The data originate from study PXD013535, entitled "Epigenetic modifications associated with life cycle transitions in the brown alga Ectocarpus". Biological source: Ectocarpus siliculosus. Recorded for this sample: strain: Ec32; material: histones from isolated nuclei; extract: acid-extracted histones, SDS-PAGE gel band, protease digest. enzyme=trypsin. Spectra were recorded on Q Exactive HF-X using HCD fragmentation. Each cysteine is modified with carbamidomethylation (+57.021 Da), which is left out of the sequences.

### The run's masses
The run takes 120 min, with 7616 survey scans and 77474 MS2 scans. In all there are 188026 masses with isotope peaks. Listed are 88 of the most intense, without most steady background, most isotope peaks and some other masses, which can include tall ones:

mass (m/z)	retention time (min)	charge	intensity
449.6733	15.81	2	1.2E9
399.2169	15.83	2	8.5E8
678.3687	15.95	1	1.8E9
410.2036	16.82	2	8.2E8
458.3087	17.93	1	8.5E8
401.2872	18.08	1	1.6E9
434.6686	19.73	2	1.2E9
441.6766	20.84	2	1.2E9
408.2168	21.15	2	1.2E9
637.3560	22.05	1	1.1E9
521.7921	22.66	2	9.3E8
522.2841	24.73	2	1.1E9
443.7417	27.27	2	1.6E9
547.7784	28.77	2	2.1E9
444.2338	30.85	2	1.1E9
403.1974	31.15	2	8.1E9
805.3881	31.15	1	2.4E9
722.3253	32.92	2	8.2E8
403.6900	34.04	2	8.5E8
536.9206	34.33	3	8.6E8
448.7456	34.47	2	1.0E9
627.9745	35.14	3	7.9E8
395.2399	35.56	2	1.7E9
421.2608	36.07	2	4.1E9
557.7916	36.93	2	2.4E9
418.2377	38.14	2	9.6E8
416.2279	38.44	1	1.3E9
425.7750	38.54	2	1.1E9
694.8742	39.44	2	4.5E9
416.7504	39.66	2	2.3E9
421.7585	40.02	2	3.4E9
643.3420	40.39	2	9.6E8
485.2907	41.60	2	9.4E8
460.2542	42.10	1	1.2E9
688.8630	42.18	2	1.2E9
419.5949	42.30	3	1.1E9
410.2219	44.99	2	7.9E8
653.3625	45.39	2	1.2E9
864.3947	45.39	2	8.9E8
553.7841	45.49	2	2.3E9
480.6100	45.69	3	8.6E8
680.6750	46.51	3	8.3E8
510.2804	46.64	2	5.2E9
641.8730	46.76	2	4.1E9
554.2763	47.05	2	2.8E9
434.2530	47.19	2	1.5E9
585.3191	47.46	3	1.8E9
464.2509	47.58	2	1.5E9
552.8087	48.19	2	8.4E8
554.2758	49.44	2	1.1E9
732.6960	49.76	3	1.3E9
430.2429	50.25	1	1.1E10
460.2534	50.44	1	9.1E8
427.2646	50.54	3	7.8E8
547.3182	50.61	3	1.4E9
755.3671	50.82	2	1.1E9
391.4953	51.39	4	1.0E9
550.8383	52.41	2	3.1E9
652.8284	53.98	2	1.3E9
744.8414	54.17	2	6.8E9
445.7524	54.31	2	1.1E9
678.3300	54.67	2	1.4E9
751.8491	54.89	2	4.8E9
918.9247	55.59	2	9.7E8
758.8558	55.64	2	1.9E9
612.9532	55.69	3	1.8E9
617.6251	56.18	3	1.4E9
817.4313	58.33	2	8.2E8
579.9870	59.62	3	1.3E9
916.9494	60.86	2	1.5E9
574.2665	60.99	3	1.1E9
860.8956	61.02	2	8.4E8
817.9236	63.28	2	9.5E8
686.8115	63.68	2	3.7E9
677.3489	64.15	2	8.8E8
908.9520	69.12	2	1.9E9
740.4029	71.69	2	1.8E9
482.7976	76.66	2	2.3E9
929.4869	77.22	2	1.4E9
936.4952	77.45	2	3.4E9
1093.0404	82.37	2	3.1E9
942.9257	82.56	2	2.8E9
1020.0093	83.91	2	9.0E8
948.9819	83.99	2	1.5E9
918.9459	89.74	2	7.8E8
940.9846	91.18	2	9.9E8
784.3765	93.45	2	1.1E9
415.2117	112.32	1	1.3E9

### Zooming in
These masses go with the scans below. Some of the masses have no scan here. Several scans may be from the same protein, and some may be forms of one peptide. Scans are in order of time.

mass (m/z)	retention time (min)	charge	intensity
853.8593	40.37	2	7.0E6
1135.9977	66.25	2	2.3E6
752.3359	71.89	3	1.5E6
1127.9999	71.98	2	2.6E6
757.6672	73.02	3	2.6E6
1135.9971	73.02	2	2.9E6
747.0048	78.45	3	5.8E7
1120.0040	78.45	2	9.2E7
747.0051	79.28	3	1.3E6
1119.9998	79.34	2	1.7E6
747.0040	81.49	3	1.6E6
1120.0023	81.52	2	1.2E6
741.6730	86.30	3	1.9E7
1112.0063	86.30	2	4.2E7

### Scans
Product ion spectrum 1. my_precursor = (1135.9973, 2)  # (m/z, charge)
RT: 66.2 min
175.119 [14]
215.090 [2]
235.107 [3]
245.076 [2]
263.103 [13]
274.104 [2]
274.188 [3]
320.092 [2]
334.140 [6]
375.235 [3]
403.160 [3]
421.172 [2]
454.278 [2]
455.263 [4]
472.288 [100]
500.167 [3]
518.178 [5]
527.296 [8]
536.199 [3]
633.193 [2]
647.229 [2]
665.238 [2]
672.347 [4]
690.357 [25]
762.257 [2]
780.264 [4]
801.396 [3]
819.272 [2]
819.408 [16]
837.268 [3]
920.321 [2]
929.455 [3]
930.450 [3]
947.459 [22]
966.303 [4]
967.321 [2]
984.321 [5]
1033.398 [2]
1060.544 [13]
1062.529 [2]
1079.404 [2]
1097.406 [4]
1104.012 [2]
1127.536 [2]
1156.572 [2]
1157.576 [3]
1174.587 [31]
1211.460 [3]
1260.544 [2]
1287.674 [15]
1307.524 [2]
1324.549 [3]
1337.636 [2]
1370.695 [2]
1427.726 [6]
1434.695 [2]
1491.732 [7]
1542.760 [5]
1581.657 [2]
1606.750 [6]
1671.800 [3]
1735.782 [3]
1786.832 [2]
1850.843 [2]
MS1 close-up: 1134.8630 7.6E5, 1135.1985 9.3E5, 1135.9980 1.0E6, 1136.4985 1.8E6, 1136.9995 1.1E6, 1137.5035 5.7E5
Top candidate: FDASDEDGM(+15.99)INLQEW(+31.99)PTVR [0.90]
Interpreted peaks: 472.29 y(4), 1174.59 y(9), 690.36 y(5), 947.46 y(7), 819.41 y(6), 1287.67 y(10), 175.12 y(1), 1060.54 y(8), 263.10 b(2), 1491.73 y(12), 334.14 b(3), 1606.75 y(13), 1427.73 y(12)-64, 1542.76 y(13)-64, 984.32 b(9), 780.26 b(7), 455.26 y(4)-17, 672.35 y(5)-18, 966.30 b(9)-18, 1097.41 b(10), 375.24 y(3), 1735.78 y(14), 1157.58 y(9)-17, 1324.55 b(12), 930.45 y(7)-17, 536.20 b(5), 929.46 y(7)-18, 274.19 y(2), 1211.46 b(11), 801.40 y(6)-18, 235.11 a(2), 403.16 b(4)-18, 1671.80 y(14)-64, 454.28 y(4)-18, 647.23 b(6)-18, 1156.57 y(9)-18, 1434.70 y(11), 665.24 b(6), 1307.52 b(12)-17, 1079.40 b(10)-18, 819.27 b(8)-18, 1850.84 y(15), 245.08 int(DE), 1581.66 b(14), 1786.83 y(15)-64, 1260.54 b(12)-64, 762.26 b(7)-18, 421.17 b(4), 274.10 int(DAS), 320.09 int(DGM(+15.99))

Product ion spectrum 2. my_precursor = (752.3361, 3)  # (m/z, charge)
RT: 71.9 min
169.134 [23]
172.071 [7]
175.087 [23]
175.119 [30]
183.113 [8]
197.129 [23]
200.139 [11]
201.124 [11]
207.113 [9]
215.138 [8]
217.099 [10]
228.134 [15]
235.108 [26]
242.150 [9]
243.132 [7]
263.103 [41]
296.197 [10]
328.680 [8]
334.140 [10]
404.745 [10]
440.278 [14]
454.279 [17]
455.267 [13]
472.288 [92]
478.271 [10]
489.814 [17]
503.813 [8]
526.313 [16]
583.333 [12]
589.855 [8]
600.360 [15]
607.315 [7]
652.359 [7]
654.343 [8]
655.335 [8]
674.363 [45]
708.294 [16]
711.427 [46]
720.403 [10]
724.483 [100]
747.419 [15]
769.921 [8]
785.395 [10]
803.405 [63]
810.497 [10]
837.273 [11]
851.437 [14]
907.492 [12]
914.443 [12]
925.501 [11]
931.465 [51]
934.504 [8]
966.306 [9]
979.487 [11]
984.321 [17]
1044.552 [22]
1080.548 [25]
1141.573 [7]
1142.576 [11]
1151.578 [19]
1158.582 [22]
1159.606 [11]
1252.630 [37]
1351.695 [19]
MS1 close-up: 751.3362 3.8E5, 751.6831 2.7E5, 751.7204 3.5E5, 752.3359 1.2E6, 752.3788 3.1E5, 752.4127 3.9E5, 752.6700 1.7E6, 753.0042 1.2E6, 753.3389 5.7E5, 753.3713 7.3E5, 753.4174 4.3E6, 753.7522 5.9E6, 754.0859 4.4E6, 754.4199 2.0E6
Compared with scan 1, this peptide measures about 15.99 Da lighter. Shared peaks include scan 1's b(2), b(3), b(9), y(1) and y(4). Moved by the same mass: that scan's y(5) to 674.36, y(6) to 803.41, y(7) to 931.47, y(8) to 1044.55, y(9) to 1158.58.
Top candidate: FDASDEDGM(+15.99)INLQEW(+15.99)PTVR [0.90]
Interpreted peaks: 472.29 y(4), 803.41 y(6), 931.47 y(7), 674.36 y(5), 263.10 b(2), 175.12 y(1), 235.11 a(2), 1044.55 y(8), 1158.58 y(9), 454.28 y(4)-18, 984.32 b(9), 228.13 y(4)-17^2, 914.44 y(7)-17, 201.12 int(TV), 334.14 b(3), 785.40 y(6)-18, 242.15 int(LQ), 328.68 y(5)-18^2, 183.11 int(TV-18), 1141.57 y(9)-17

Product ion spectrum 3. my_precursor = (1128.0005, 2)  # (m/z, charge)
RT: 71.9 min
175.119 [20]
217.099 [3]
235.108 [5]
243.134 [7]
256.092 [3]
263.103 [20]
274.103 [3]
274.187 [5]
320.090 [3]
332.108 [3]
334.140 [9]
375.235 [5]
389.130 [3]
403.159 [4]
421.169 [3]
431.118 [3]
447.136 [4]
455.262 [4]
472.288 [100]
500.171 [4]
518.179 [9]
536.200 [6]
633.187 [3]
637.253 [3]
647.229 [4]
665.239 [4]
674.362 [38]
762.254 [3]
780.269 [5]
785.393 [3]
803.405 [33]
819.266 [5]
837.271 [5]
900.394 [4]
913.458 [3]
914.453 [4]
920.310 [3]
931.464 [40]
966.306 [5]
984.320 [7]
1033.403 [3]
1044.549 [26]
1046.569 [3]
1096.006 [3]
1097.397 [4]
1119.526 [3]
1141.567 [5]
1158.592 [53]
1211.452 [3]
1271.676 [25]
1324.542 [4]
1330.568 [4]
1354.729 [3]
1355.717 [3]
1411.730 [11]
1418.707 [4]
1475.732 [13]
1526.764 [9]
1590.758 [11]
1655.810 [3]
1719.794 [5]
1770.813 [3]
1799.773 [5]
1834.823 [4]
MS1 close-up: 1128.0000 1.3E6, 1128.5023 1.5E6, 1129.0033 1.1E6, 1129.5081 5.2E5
Same neutral mass as scan 2, in a different charge state and at about the same time. Recurring here: that scan's b(9), y(1), y(4), y(5), y(6), y(7), y(8) and y(9).
Top candidate: FDASDEDGM(+15.99)INLQEW(+15.99)PTVR [0.90]
Interpreted peaks: 472.29 y(4), 1158.59 y(9), 931.46 y(7), 674.36 y(5), 803.41 y(6), 1044.55 y(8), 1271.68 y(10), 175.12 y(1), 263.10 b(2), 1475.73 y(12), 1411.73 y(12)-64, 1590.76 y(13), 334.14 b(3), 1526.76 y(13)-64, 984.32 b(9), 536.20 b(5), 274.19 y(2), 375.24 y(3), 780.27 b(7), 966.31 b(9)-18, 1141.57 y(9)-17, 1719.79 y(14), 235.11 a(2), 1418.71 y(11), 403.16 b(4)-18, 455.26 y(4)-17, 447.14 int(SDED), 665.24 b(6), 1834.82 y(15), 647.23 b(6)-18, 1324.54 b(12), 1096.01 prec-64^2, 274.10 int(DAS), 913.46 y(7)-18, 785.39 y(6)-18, 1655.81 y(14)-64, 421.17 b(4), 389.13 int(DASD), 1211.45 b(11), 320.09 int(DGM(+15.99)), 332.11 int(SDE), 256.09 int(DAS-18), 762.25 b(7)-18

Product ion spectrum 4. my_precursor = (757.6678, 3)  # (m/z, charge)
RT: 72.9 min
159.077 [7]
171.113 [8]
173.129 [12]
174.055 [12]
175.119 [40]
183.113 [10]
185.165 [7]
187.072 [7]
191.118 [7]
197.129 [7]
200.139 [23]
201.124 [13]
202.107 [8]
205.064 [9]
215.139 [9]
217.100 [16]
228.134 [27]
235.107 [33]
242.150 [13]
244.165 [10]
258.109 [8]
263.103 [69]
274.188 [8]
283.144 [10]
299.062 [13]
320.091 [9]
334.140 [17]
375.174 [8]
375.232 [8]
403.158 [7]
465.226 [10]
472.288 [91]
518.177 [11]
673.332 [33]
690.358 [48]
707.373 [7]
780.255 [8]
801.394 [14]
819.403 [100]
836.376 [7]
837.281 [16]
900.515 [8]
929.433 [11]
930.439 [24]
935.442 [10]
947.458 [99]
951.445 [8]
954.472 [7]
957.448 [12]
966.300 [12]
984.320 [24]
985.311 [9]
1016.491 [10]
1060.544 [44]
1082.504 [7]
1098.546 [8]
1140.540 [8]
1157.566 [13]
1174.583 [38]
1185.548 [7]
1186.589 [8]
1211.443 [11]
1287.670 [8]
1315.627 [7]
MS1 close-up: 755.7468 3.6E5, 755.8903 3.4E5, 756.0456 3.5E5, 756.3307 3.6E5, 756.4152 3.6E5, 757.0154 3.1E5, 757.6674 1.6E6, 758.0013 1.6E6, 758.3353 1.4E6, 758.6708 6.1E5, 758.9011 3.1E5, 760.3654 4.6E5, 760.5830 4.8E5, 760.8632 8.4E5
Same neutral mass as scan 1, in a different charge state, but 7 min later. Recurring here: that scan's y(3), y(4), y(5), y(6), y(7), y(8), y(9) and y(10).
Top candidate: FDASDEDGM(+15.99)INLQEW(+31.99)PTVR [0.90]
Interpreted peaks: 819.40 y(6), 947.46 y(7), 472.29 y(4), 263.10 b(2), 690.36 y(5), 1060.54 y(8), 175.12 y(1), 1174.58 y(9), 235.11 a(2), 673.33 y(5)-17, 228.13 y(4)-17^2, 984.32 b(9), 930.44 y(7)-17, 334.14 b(3), 837.28 b(8), 801.39 y(6)-18, 201.12 int(TV), 242.15 int(LQ), 1157.57 y(9)-17, 173.13 int(TV-28), 1211.44 b(11), 465.23 y(7)-18^2, 183.11 int(TV-18), 320.09 int(DGM(+15.99)), 205.06 int(GM(+15.99)), 274.19 y(2), 375.23 y(3), 258.11 int(QE), 1287.67 y(10), 403.16 b(4)-18, 159.08 int(AS), 187.07 int(DA)

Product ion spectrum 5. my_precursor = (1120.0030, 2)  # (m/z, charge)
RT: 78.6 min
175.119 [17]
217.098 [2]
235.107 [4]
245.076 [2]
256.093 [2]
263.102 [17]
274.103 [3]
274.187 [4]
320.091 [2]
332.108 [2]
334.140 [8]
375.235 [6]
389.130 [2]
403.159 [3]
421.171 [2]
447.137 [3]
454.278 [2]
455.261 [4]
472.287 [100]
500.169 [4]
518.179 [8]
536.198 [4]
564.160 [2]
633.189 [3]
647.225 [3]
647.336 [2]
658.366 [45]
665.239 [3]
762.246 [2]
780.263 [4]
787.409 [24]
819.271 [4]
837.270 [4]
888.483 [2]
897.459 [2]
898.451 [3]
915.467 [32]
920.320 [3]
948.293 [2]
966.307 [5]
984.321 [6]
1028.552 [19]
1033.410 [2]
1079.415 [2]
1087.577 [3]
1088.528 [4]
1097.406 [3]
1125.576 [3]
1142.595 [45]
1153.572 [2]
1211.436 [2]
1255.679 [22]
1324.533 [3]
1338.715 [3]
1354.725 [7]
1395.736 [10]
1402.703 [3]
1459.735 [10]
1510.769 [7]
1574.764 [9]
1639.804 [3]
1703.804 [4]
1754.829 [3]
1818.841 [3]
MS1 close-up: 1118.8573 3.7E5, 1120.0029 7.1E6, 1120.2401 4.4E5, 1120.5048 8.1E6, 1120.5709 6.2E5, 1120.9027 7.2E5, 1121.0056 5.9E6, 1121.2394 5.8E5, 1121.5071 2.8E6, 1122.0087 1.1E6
Against scan 3, the neutral mass is about 16.00 Da lighter. The peaks in common include that scan's b(6), b(7), b(9), b(12), y(1), y(2), y(3) and y(4). Shifted by that mass: scan 3's y(5) to 658.37, y(6) to 787.41, y(7) to 915.47, y(8) to 1028.55, y(9) to 1142.60.
Top candidate: FDASDEDGM(+15.99)INLQEWPTVR [0.99]
Interpreted peaks: 472.29 y(4), 1142.60 y(9), 658.37 y(5), 915.47 y(7), 787.41 y(6), 1255.68 y(10), 1028.55 y(8), 175.12 y(1), 263.10 b(2), 1459.74 y(12), 1395.74 y(12)-64, 1574.76 y(13), 334.14 b(3), 1510.77 y(13)-64, 375.24 y(3), 984.32 b(9), 966.31 b(9)-18, 536.20 b(5), 780.26 b(7), 274.19 y(2), 1703.80 y(14), 235.11 a(2), 819.27 b(8)-18, 455.26 y(4)-17, 1324.53 b(12), 1125.58 y(9)-17, 403.16 b(4)-18, 1097.41 b(10), 1338.72 y(11)-64, 1639.80 y(14)-64, 1402.70 y(11), 920.32 b(9)-64, 665.24 b(6), 1818.84 y(15), 1754.83 y(15)-64, 447.14 int(SDED), 647.23 b(6)-18, 274.10 int(DAS), 454.28 y(4)-18, 421.17 b(4), 245.08 int(DE), 256.09 int(DAS-18), 332.11 int(SDE), 897.46 y(7)-18, 1033.41 b(10)-64, 389.13 int(DASD), 320.09 int(DGM(+15.99))

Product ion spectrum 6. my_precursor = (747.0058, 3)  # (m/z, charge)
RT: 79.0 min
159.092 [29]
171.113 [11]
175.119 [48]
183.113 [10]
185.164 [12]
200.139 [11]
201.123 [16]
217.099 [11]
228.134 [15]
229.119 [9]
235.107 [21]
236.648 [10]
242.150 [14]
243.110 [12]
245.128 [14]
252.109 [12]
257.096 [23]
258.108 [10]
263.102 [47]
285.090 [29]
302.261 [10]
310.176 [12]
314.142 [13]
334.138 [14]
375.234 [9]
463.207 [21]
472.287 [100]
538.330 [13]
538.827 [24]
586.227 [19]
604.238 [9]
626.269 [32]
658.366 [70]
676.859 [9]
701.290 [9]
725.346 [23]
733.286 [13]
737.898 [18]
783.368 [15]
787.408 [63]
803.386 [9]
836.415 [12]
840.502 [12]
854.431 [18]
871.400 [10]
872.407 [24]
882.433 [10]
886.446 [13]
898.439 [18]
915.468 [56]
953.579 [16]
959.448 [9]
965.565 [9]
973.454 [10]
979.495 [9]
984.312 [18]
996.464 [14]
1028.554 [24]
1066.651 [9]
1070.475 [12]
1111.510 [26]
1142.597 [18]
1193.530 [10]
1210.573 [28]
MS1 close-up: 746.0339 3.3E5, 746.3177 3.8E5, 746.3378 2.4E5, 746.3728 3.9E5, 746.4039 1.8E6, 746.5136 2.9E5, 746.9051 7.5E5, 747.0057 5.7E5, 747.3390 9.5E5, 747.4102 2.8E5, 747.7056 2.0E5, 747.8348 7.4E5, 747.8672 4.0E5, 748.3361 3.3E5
The same neutral mass as scan 5, in a different charge state and at about the same time. Shared peaks include scan 5's y(1), y(3), y(4), y(5), y(6), y(7), y(8) and y(9).
Top candidate: FDASDEDGM(+15.99)INLQEWPTVR [0.99]
Interpreted peaks: 472.29 y(4), 658.37 y(5), 787.41 y(6), 915.47 y(7), 175.12 y(1), 263.10 b(2), 159.09 imm. W, 1028.55 y(8), 235.11 a(2), 1142.60 y(9), 898.44 y(7)-17, 201.12 int(TV), 228.13 y(4)-17^2, 334.14 b(3), 242.15 int(LQ), 236.65 y(4)^2, 183.11 int(TV-18), 258.11 int(QE), 375.23 y(3)

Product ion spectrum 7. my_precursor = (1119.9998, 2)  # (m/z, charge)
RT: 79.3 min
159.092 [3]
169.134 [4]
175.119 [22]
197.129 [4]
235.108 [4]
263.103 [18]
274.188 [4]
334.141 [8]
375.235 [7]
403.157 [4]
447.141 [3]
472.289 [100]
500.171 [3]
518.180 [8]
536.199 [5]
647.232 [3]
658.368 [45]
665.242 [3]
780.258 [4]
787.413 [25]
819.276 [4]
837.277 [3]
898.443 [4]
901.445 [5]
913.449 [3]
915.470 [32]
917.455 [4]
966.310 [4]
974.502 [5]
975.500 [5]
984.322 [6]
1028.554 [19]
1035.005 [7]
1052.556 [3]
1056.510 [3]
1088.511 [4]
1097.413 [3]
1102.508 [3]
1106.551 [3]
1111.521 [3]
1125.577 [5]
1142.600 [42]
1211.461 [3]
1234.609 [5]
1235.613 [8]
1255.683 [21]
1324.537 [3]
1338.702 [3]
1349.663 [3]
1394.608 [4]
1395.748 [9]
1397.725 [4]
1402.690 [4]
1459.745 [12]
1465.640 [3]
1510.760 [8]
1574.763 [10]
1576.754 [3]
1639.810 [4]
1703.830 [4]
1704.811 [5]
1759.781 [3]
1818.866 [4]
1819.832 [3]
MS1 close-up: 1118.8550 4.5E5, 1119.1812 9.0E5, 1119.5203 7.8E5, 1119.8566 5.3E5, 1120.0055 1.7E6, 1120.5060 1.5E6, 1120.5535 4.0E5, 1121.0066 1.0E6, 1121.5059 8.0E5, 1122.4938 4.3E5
Same precursor as scan 5. Shared peaks include scan 5's y(5), y(6), y(7), y(8), y(9), y(10), y(12) and y(13).
Top candidate: FDASDEDGM(+15.99)INLQEWPTVR [0.99]
Interpreted peaks: 472.29 y(4), 658.37 y(5), 1142.60 y(9), 915.47 y(7), 787.41 y(6), 175.12 y(1), 1255.68 y(10), 1028.55 y(8), 263.10 b(2), 1459.75 y(12), 1574.76 y(13), 1395.75 y(12)-64, 334.14 b(3), 1510.76 y(13)-64, 375.24 y(3), 984.32 b(9), 536.20 b(5), 1125.58 y(9)-17, 966.31 b(9)-18, 235.11 a(2), 1639.81 y(14)-64, 403.16 b(4)-18, 819.28 b(8)-18, 274.19 y(2), 898.44 y(7)-17, 1324.54 b(12), 665.24 b(6), 159.09 imm. W, 1097.41 b(10), 1211.46 b(11), 647.23 b(6)-18

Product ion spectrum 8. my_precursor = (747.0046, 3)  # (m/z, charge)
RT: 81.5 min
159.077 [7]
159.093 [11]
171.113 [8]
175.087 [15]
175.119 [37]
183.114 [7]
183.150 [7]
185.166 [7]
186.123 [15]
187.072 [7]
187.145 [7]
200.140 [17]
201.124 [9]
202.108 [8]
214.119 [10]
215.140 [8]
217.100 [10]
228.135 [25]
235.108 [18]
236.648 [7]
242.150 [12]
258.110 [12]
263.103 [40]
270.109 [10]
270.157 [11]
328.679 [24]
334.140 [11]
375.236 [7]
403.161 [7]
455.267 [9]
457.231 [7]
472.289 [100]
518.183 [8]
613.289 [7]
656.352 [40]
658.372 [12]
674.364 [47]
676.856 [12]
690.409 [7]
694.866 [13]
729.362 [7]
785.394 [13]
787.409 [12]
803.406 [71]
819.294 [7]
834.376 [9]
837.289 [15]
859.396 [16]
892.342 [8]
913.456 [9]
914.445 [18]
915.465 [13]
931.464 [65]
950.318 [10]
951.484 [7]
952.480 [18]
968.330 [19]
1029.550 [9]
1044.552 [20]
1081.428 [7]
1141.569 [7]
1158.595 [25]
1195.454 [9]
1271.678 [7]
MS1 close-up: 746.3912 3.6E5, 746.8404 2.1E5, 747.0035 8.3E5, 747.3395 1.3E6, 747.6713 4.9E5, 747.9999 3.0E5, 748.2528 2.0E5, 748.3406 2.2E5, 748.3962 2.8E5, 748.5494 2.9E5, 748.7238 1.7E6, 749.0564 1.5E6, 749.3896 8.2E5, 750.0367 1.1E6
Same neutral mass as scan 5, in a different charge state, but 3 min later. A modification may sit on another residue here, which would move the fragments between the two sites. Recurring here: that scan's b(2), b(3), y(1), y(3) and y(4).
Top candidate: FDASDEDGMINLQEW(+15.99)PTVR [0.99]
Interpreted peaks: 472.29 y(4), 803.41 y(6), 931.46 y(7), 674.36 y(5), 656.35 y(5)-18, 263.10 b(2), 175.12 y(1), 1158.60 y(9), 228.14 y(4)-17^2, 328.68 y(5)-18^2, 1044.55 y(8), 968.33 b(9), 914.45 y(7)-17, 235.11 a(2), 837.29 b(8), 785.39 y(6)-18, 242.15 int(LQ), 258.11 int(QE), 159.09 imm. W, 334.14 b(3), 950.32 b(9)-18, 913.46 y(7)-18, 201.12 int(TV), 455.27 y(4)-17, 1195.45 b(11), 375.24 y(3), 159.08 int(AS), 187.07 int(DA), 1271.68 y(10), 1141.57 y(9)-17, 183.11 int(TV-18), 457.23 y(7)-18^2, 236.65 y(4)^2, 403.16 b(4)-18

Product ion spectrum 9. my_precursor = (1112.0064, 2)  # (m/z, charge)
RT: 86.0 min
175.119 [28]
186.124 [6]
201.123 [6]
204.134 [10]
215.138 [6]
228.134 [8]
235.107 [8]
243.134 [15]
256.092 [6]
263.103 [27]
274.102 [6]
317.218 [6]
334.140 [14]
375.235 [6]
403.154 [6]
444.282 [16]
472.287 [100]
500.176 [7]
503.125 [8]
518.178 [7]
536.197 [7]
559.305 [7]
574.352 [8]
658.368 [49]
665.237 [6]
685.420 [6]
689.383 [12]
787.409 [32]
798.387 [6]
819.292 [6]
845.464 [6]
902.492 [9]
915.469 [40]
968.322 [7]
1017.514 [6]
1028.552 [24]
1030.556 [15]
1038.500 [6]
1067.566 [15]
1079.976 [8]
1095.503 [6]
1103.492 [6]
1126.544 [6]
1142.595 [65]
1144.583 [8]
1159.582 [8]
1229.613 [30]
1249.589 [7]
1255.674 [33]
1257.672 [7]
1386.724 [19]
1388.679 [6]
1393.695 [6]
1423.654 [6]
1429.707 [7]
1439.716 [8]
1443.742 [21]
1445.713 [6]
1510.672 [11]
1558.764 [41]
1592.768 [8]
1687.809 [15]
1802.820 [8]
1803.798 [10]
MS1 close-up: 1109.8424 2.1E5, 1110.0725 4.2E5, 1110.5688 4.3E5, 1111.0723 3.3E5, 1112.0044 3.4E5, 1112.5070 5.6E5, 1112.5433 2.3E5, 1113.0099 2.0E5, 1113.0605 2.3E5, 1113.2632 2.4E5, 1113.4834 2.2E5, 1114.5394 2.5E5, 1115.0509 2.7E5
Relative to scan 7, this peptide measures about 15.99 Da lighter. Shared peaks include that scan's y(3), y(4), y(5), y(6), y(7), y(8), y(9) and y(10). Moved by the same mass: scan 7's b(9) to 968.32, y(12) to 1443.74, y(13) to 1558.76.
Top candidate: FDASDEDGMINLQEWPTVR [0.99]
Interpreted peaks: 472.29 y(4), 1142.60 y(9), 658.37 y(5), 1558.76 y(13), 915.47 y(7), 1255.67 y(10), 787.41 y(6), 175.12 y(1), 263.10 b(2), 1028.55 y(8), 1443.74 y(12), 1386.72 y(11), 1687.81 y(14), 334.14 b(3), 235.11 a(2), 228.13 int(IN), 536.20 b(5), 968.32 b(9), 256.09 int(DAS-18), 375.24 y(3), 1103.49 prec-17^2, 665.24 b(6), 274.10 int(DAS), 201.12 int(TV)

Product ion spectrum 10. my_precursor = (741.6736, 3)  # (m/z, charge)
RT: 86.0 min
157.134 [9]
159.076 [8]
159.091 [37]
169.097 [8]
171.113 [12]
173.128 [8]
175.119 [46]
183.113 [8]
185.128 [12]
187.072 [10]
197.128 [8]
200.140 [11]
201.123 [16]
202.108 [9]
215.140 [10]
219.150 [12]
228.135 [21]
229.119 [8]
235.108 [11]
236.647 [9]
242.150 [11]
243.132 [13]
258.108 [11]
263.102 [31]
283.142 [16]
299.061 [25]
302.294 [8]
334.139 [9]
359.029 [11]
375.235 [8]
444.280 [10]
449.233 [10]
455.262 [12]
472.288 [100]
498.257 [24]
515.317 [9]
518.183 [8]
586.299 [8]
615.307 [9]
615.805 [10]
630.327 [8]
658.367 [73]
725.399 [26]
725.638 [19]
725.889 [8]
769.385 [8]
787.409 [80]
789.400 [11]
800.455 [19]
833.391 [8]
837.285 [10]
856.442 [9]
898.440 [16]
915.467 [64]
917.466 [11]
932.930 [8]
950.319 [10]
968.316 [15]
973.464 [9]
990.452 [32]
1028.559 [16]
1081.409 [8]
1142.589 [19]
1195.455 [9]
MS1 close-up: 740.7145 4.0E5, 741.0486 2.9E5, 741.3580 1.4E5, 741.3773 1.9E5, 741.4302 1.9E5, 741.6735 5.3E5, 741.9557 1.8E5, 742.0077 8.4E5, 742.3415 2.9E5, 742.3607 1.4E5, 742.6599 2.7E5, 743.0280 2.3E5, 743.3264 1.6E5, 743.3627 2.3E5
The same neutral mass as scan 9, in a different charge state and at about the same time. The peaks in common include that scan's y(1), y(3), y(4), y(5), y(6), y(7), y(8) and y(9).
Top candidate: FDASDEDGMINLQEWPTVR [0.99]
Interpreted peaks: 472.29 y(4), 787.41 y(6), 658.37 y(5), 915.47 y(7), 175.12 y(1), 159.09 imm. W, 263.10 b(2), 228.14 y(4)-17^2, 1142.59 y(9), 201.12 int(TV), 898.44 y(7)-17, 1028.56 y(8), 455.26 y(4)-17, 242.15 int(LQ), 235.11 a(2), 258.11 int(QE), 187.07 int(DA), 449.23 y(7)-18^2, 950.32 b(9)-18, 837.29 b(8), 334.14 b(3), 1195.46 b(11), 236.65 y(4)^2, 375.24 y(3), 159.08 int(AS), 1081.41 b(10), 518.18 b(5)-18, 173.13 int(TV-28), 183.11 int(TV-18)

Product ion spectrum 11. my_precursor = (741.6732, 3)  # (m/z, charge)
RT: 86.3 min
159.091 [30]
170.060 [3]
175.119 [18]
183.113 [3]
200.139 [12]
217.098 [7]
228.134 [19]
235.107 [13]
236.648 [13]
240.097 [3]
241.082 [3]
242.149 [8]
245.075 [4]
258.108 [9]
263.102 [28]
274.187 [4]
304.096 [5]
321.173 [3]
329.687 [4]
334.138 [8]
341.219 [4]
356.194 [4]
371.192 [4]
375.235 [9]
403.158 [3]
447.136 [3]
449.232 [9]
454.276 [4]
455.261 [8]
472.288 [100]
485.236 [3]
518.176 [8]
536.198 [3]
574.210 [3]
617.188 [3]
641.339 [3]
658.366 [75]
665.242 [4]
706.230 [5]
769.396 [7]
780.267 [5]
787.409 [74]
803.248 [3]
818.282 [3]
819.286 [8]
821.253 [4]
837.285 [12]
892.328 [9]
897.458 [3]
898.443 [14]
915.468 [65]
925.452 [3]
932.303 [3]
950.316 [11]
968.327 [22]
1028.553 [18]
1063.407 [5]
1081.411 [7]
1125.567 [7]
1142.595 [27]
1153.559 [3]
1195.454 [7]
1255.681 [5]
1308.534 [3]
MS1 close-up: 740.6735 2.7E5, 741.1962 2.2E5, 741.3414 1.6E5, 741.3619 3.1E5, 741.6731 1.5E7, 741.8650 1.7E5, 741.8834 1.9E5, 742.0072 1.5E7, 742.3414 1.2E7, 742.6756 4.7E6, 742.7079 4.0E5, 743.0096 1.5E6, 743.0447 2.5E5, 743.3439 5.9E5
Same neutral mass as scan 9, at another charge and at about the same time. Recurring here: that scan's y(3), y(4), y(5), y(6), y(7), y(8), y(9) and y(10).
Top candidate: FDASDEDGMINLQEWPTVR [0.99]
Interpreted peaks: 472.29 y(4), 658.37 y(5), 787.41 y(6), 915.47 y(7), 159.09 imm. W, 263.10 b(2), 1142.60 y(9), 968.33 b(9), 228.13 y(4)-17^2, 1028.55 y(8), 175.12 y(1), 898.44 y(7)-17, 235.11 a(2), 236.65 y(4)^2, 837.29 b(8), 950.32 b(9)-18, 258.11 int(QE), 375.24 y(3), 449.23 y(7)-18^2, 455.26 y(4)-17, 819.29 b(8)-18, 242.15 int(LQ), 334.14 b(3), 1195.45 b(11), 1081.41 b(10), 769.40 y(6)-18, 1125.57 y(9)-17, 1255.68 y(10), 1063.41 b(10)-18, 304.10 int(DGM), 780.27 b(7), 454.28 y(4)-18, 665.24 b(6), 371.19 int(LQE), 341.22 int(INL), 329.69 y(5)^2, 356.19 int(NLQ), 245.08 int(DE), 274.19 y(2), 321.17 y(5)-17^2, 897.46 y(7)-18, 536.20 b(5), 485.24 int(NLQE), 1308.53 b(12), 641.34 y(5)-17, 447.14 int(SDED), 403.16 b(4)-18, 240.10 int(QE-18)

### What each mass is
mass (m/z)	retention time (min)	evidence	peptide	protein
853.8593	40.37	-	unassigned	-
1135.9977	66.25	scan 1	FDASDEDGM(+15.99)INLQEW(+31.99)PTVR	Alkaline phosphatase (D7FLI4)
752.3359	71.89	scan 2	FDASDEDGM(+15.99)INLQEW(+15.99)PTVR	Alkaline phosphatase (D7FLI4)
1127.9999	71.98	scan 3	FDASDEDGM(+15.99)INLQEW(+15.99)PTVR	Alkaline phosphatase (D7FLI4)
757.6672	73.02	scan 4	FDASDEDGM(+15.99)INLQEW(+31.99)PTVR	Alkaline phosphatase (D7FLI4)
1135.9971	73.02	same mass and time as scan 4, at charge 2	FDASDEDGM(+15.99)INLQEW(+31.99)PTVR	Alkaline phosphatase (D7FLI4)
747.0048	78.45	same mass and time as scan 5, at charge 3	FDASDEDGM(+15.99)INLQEWPTVR	Alkaline phosphatase (D7FLI4)
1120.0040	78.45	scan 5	FDASDEDGM(+15.99)INLQEWPTVR	Alkaline phosphatase (D7FLI4)
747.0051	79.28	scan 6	FDASDEDGM(+15.99)INLQEWPTVR	Alkaline phosphatase (D7FLI4)
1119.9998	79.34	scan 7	FDASDEDGM(+15.99)INLQEWPTVR	Alkaline phosphatase (D7FLI4)
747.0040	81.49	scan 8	FDASDEDGMINLQEW(+15.99)PTVR	Alkaline phosphatase (D7FLI4)
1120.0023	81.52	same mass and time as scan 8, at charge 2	FDASDEDGMINLQEW(+15.99)PTVR	Alkaline phosphatase (D7FLI4)
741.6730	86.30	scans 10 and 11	FDASDEDGMINLQEWPTVR	Alkaline phosphatase (D7FLI4)
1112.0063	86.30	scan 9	FDASDEDGMINLQEWPTVR	Alkaline phosphatase (D7FLI4)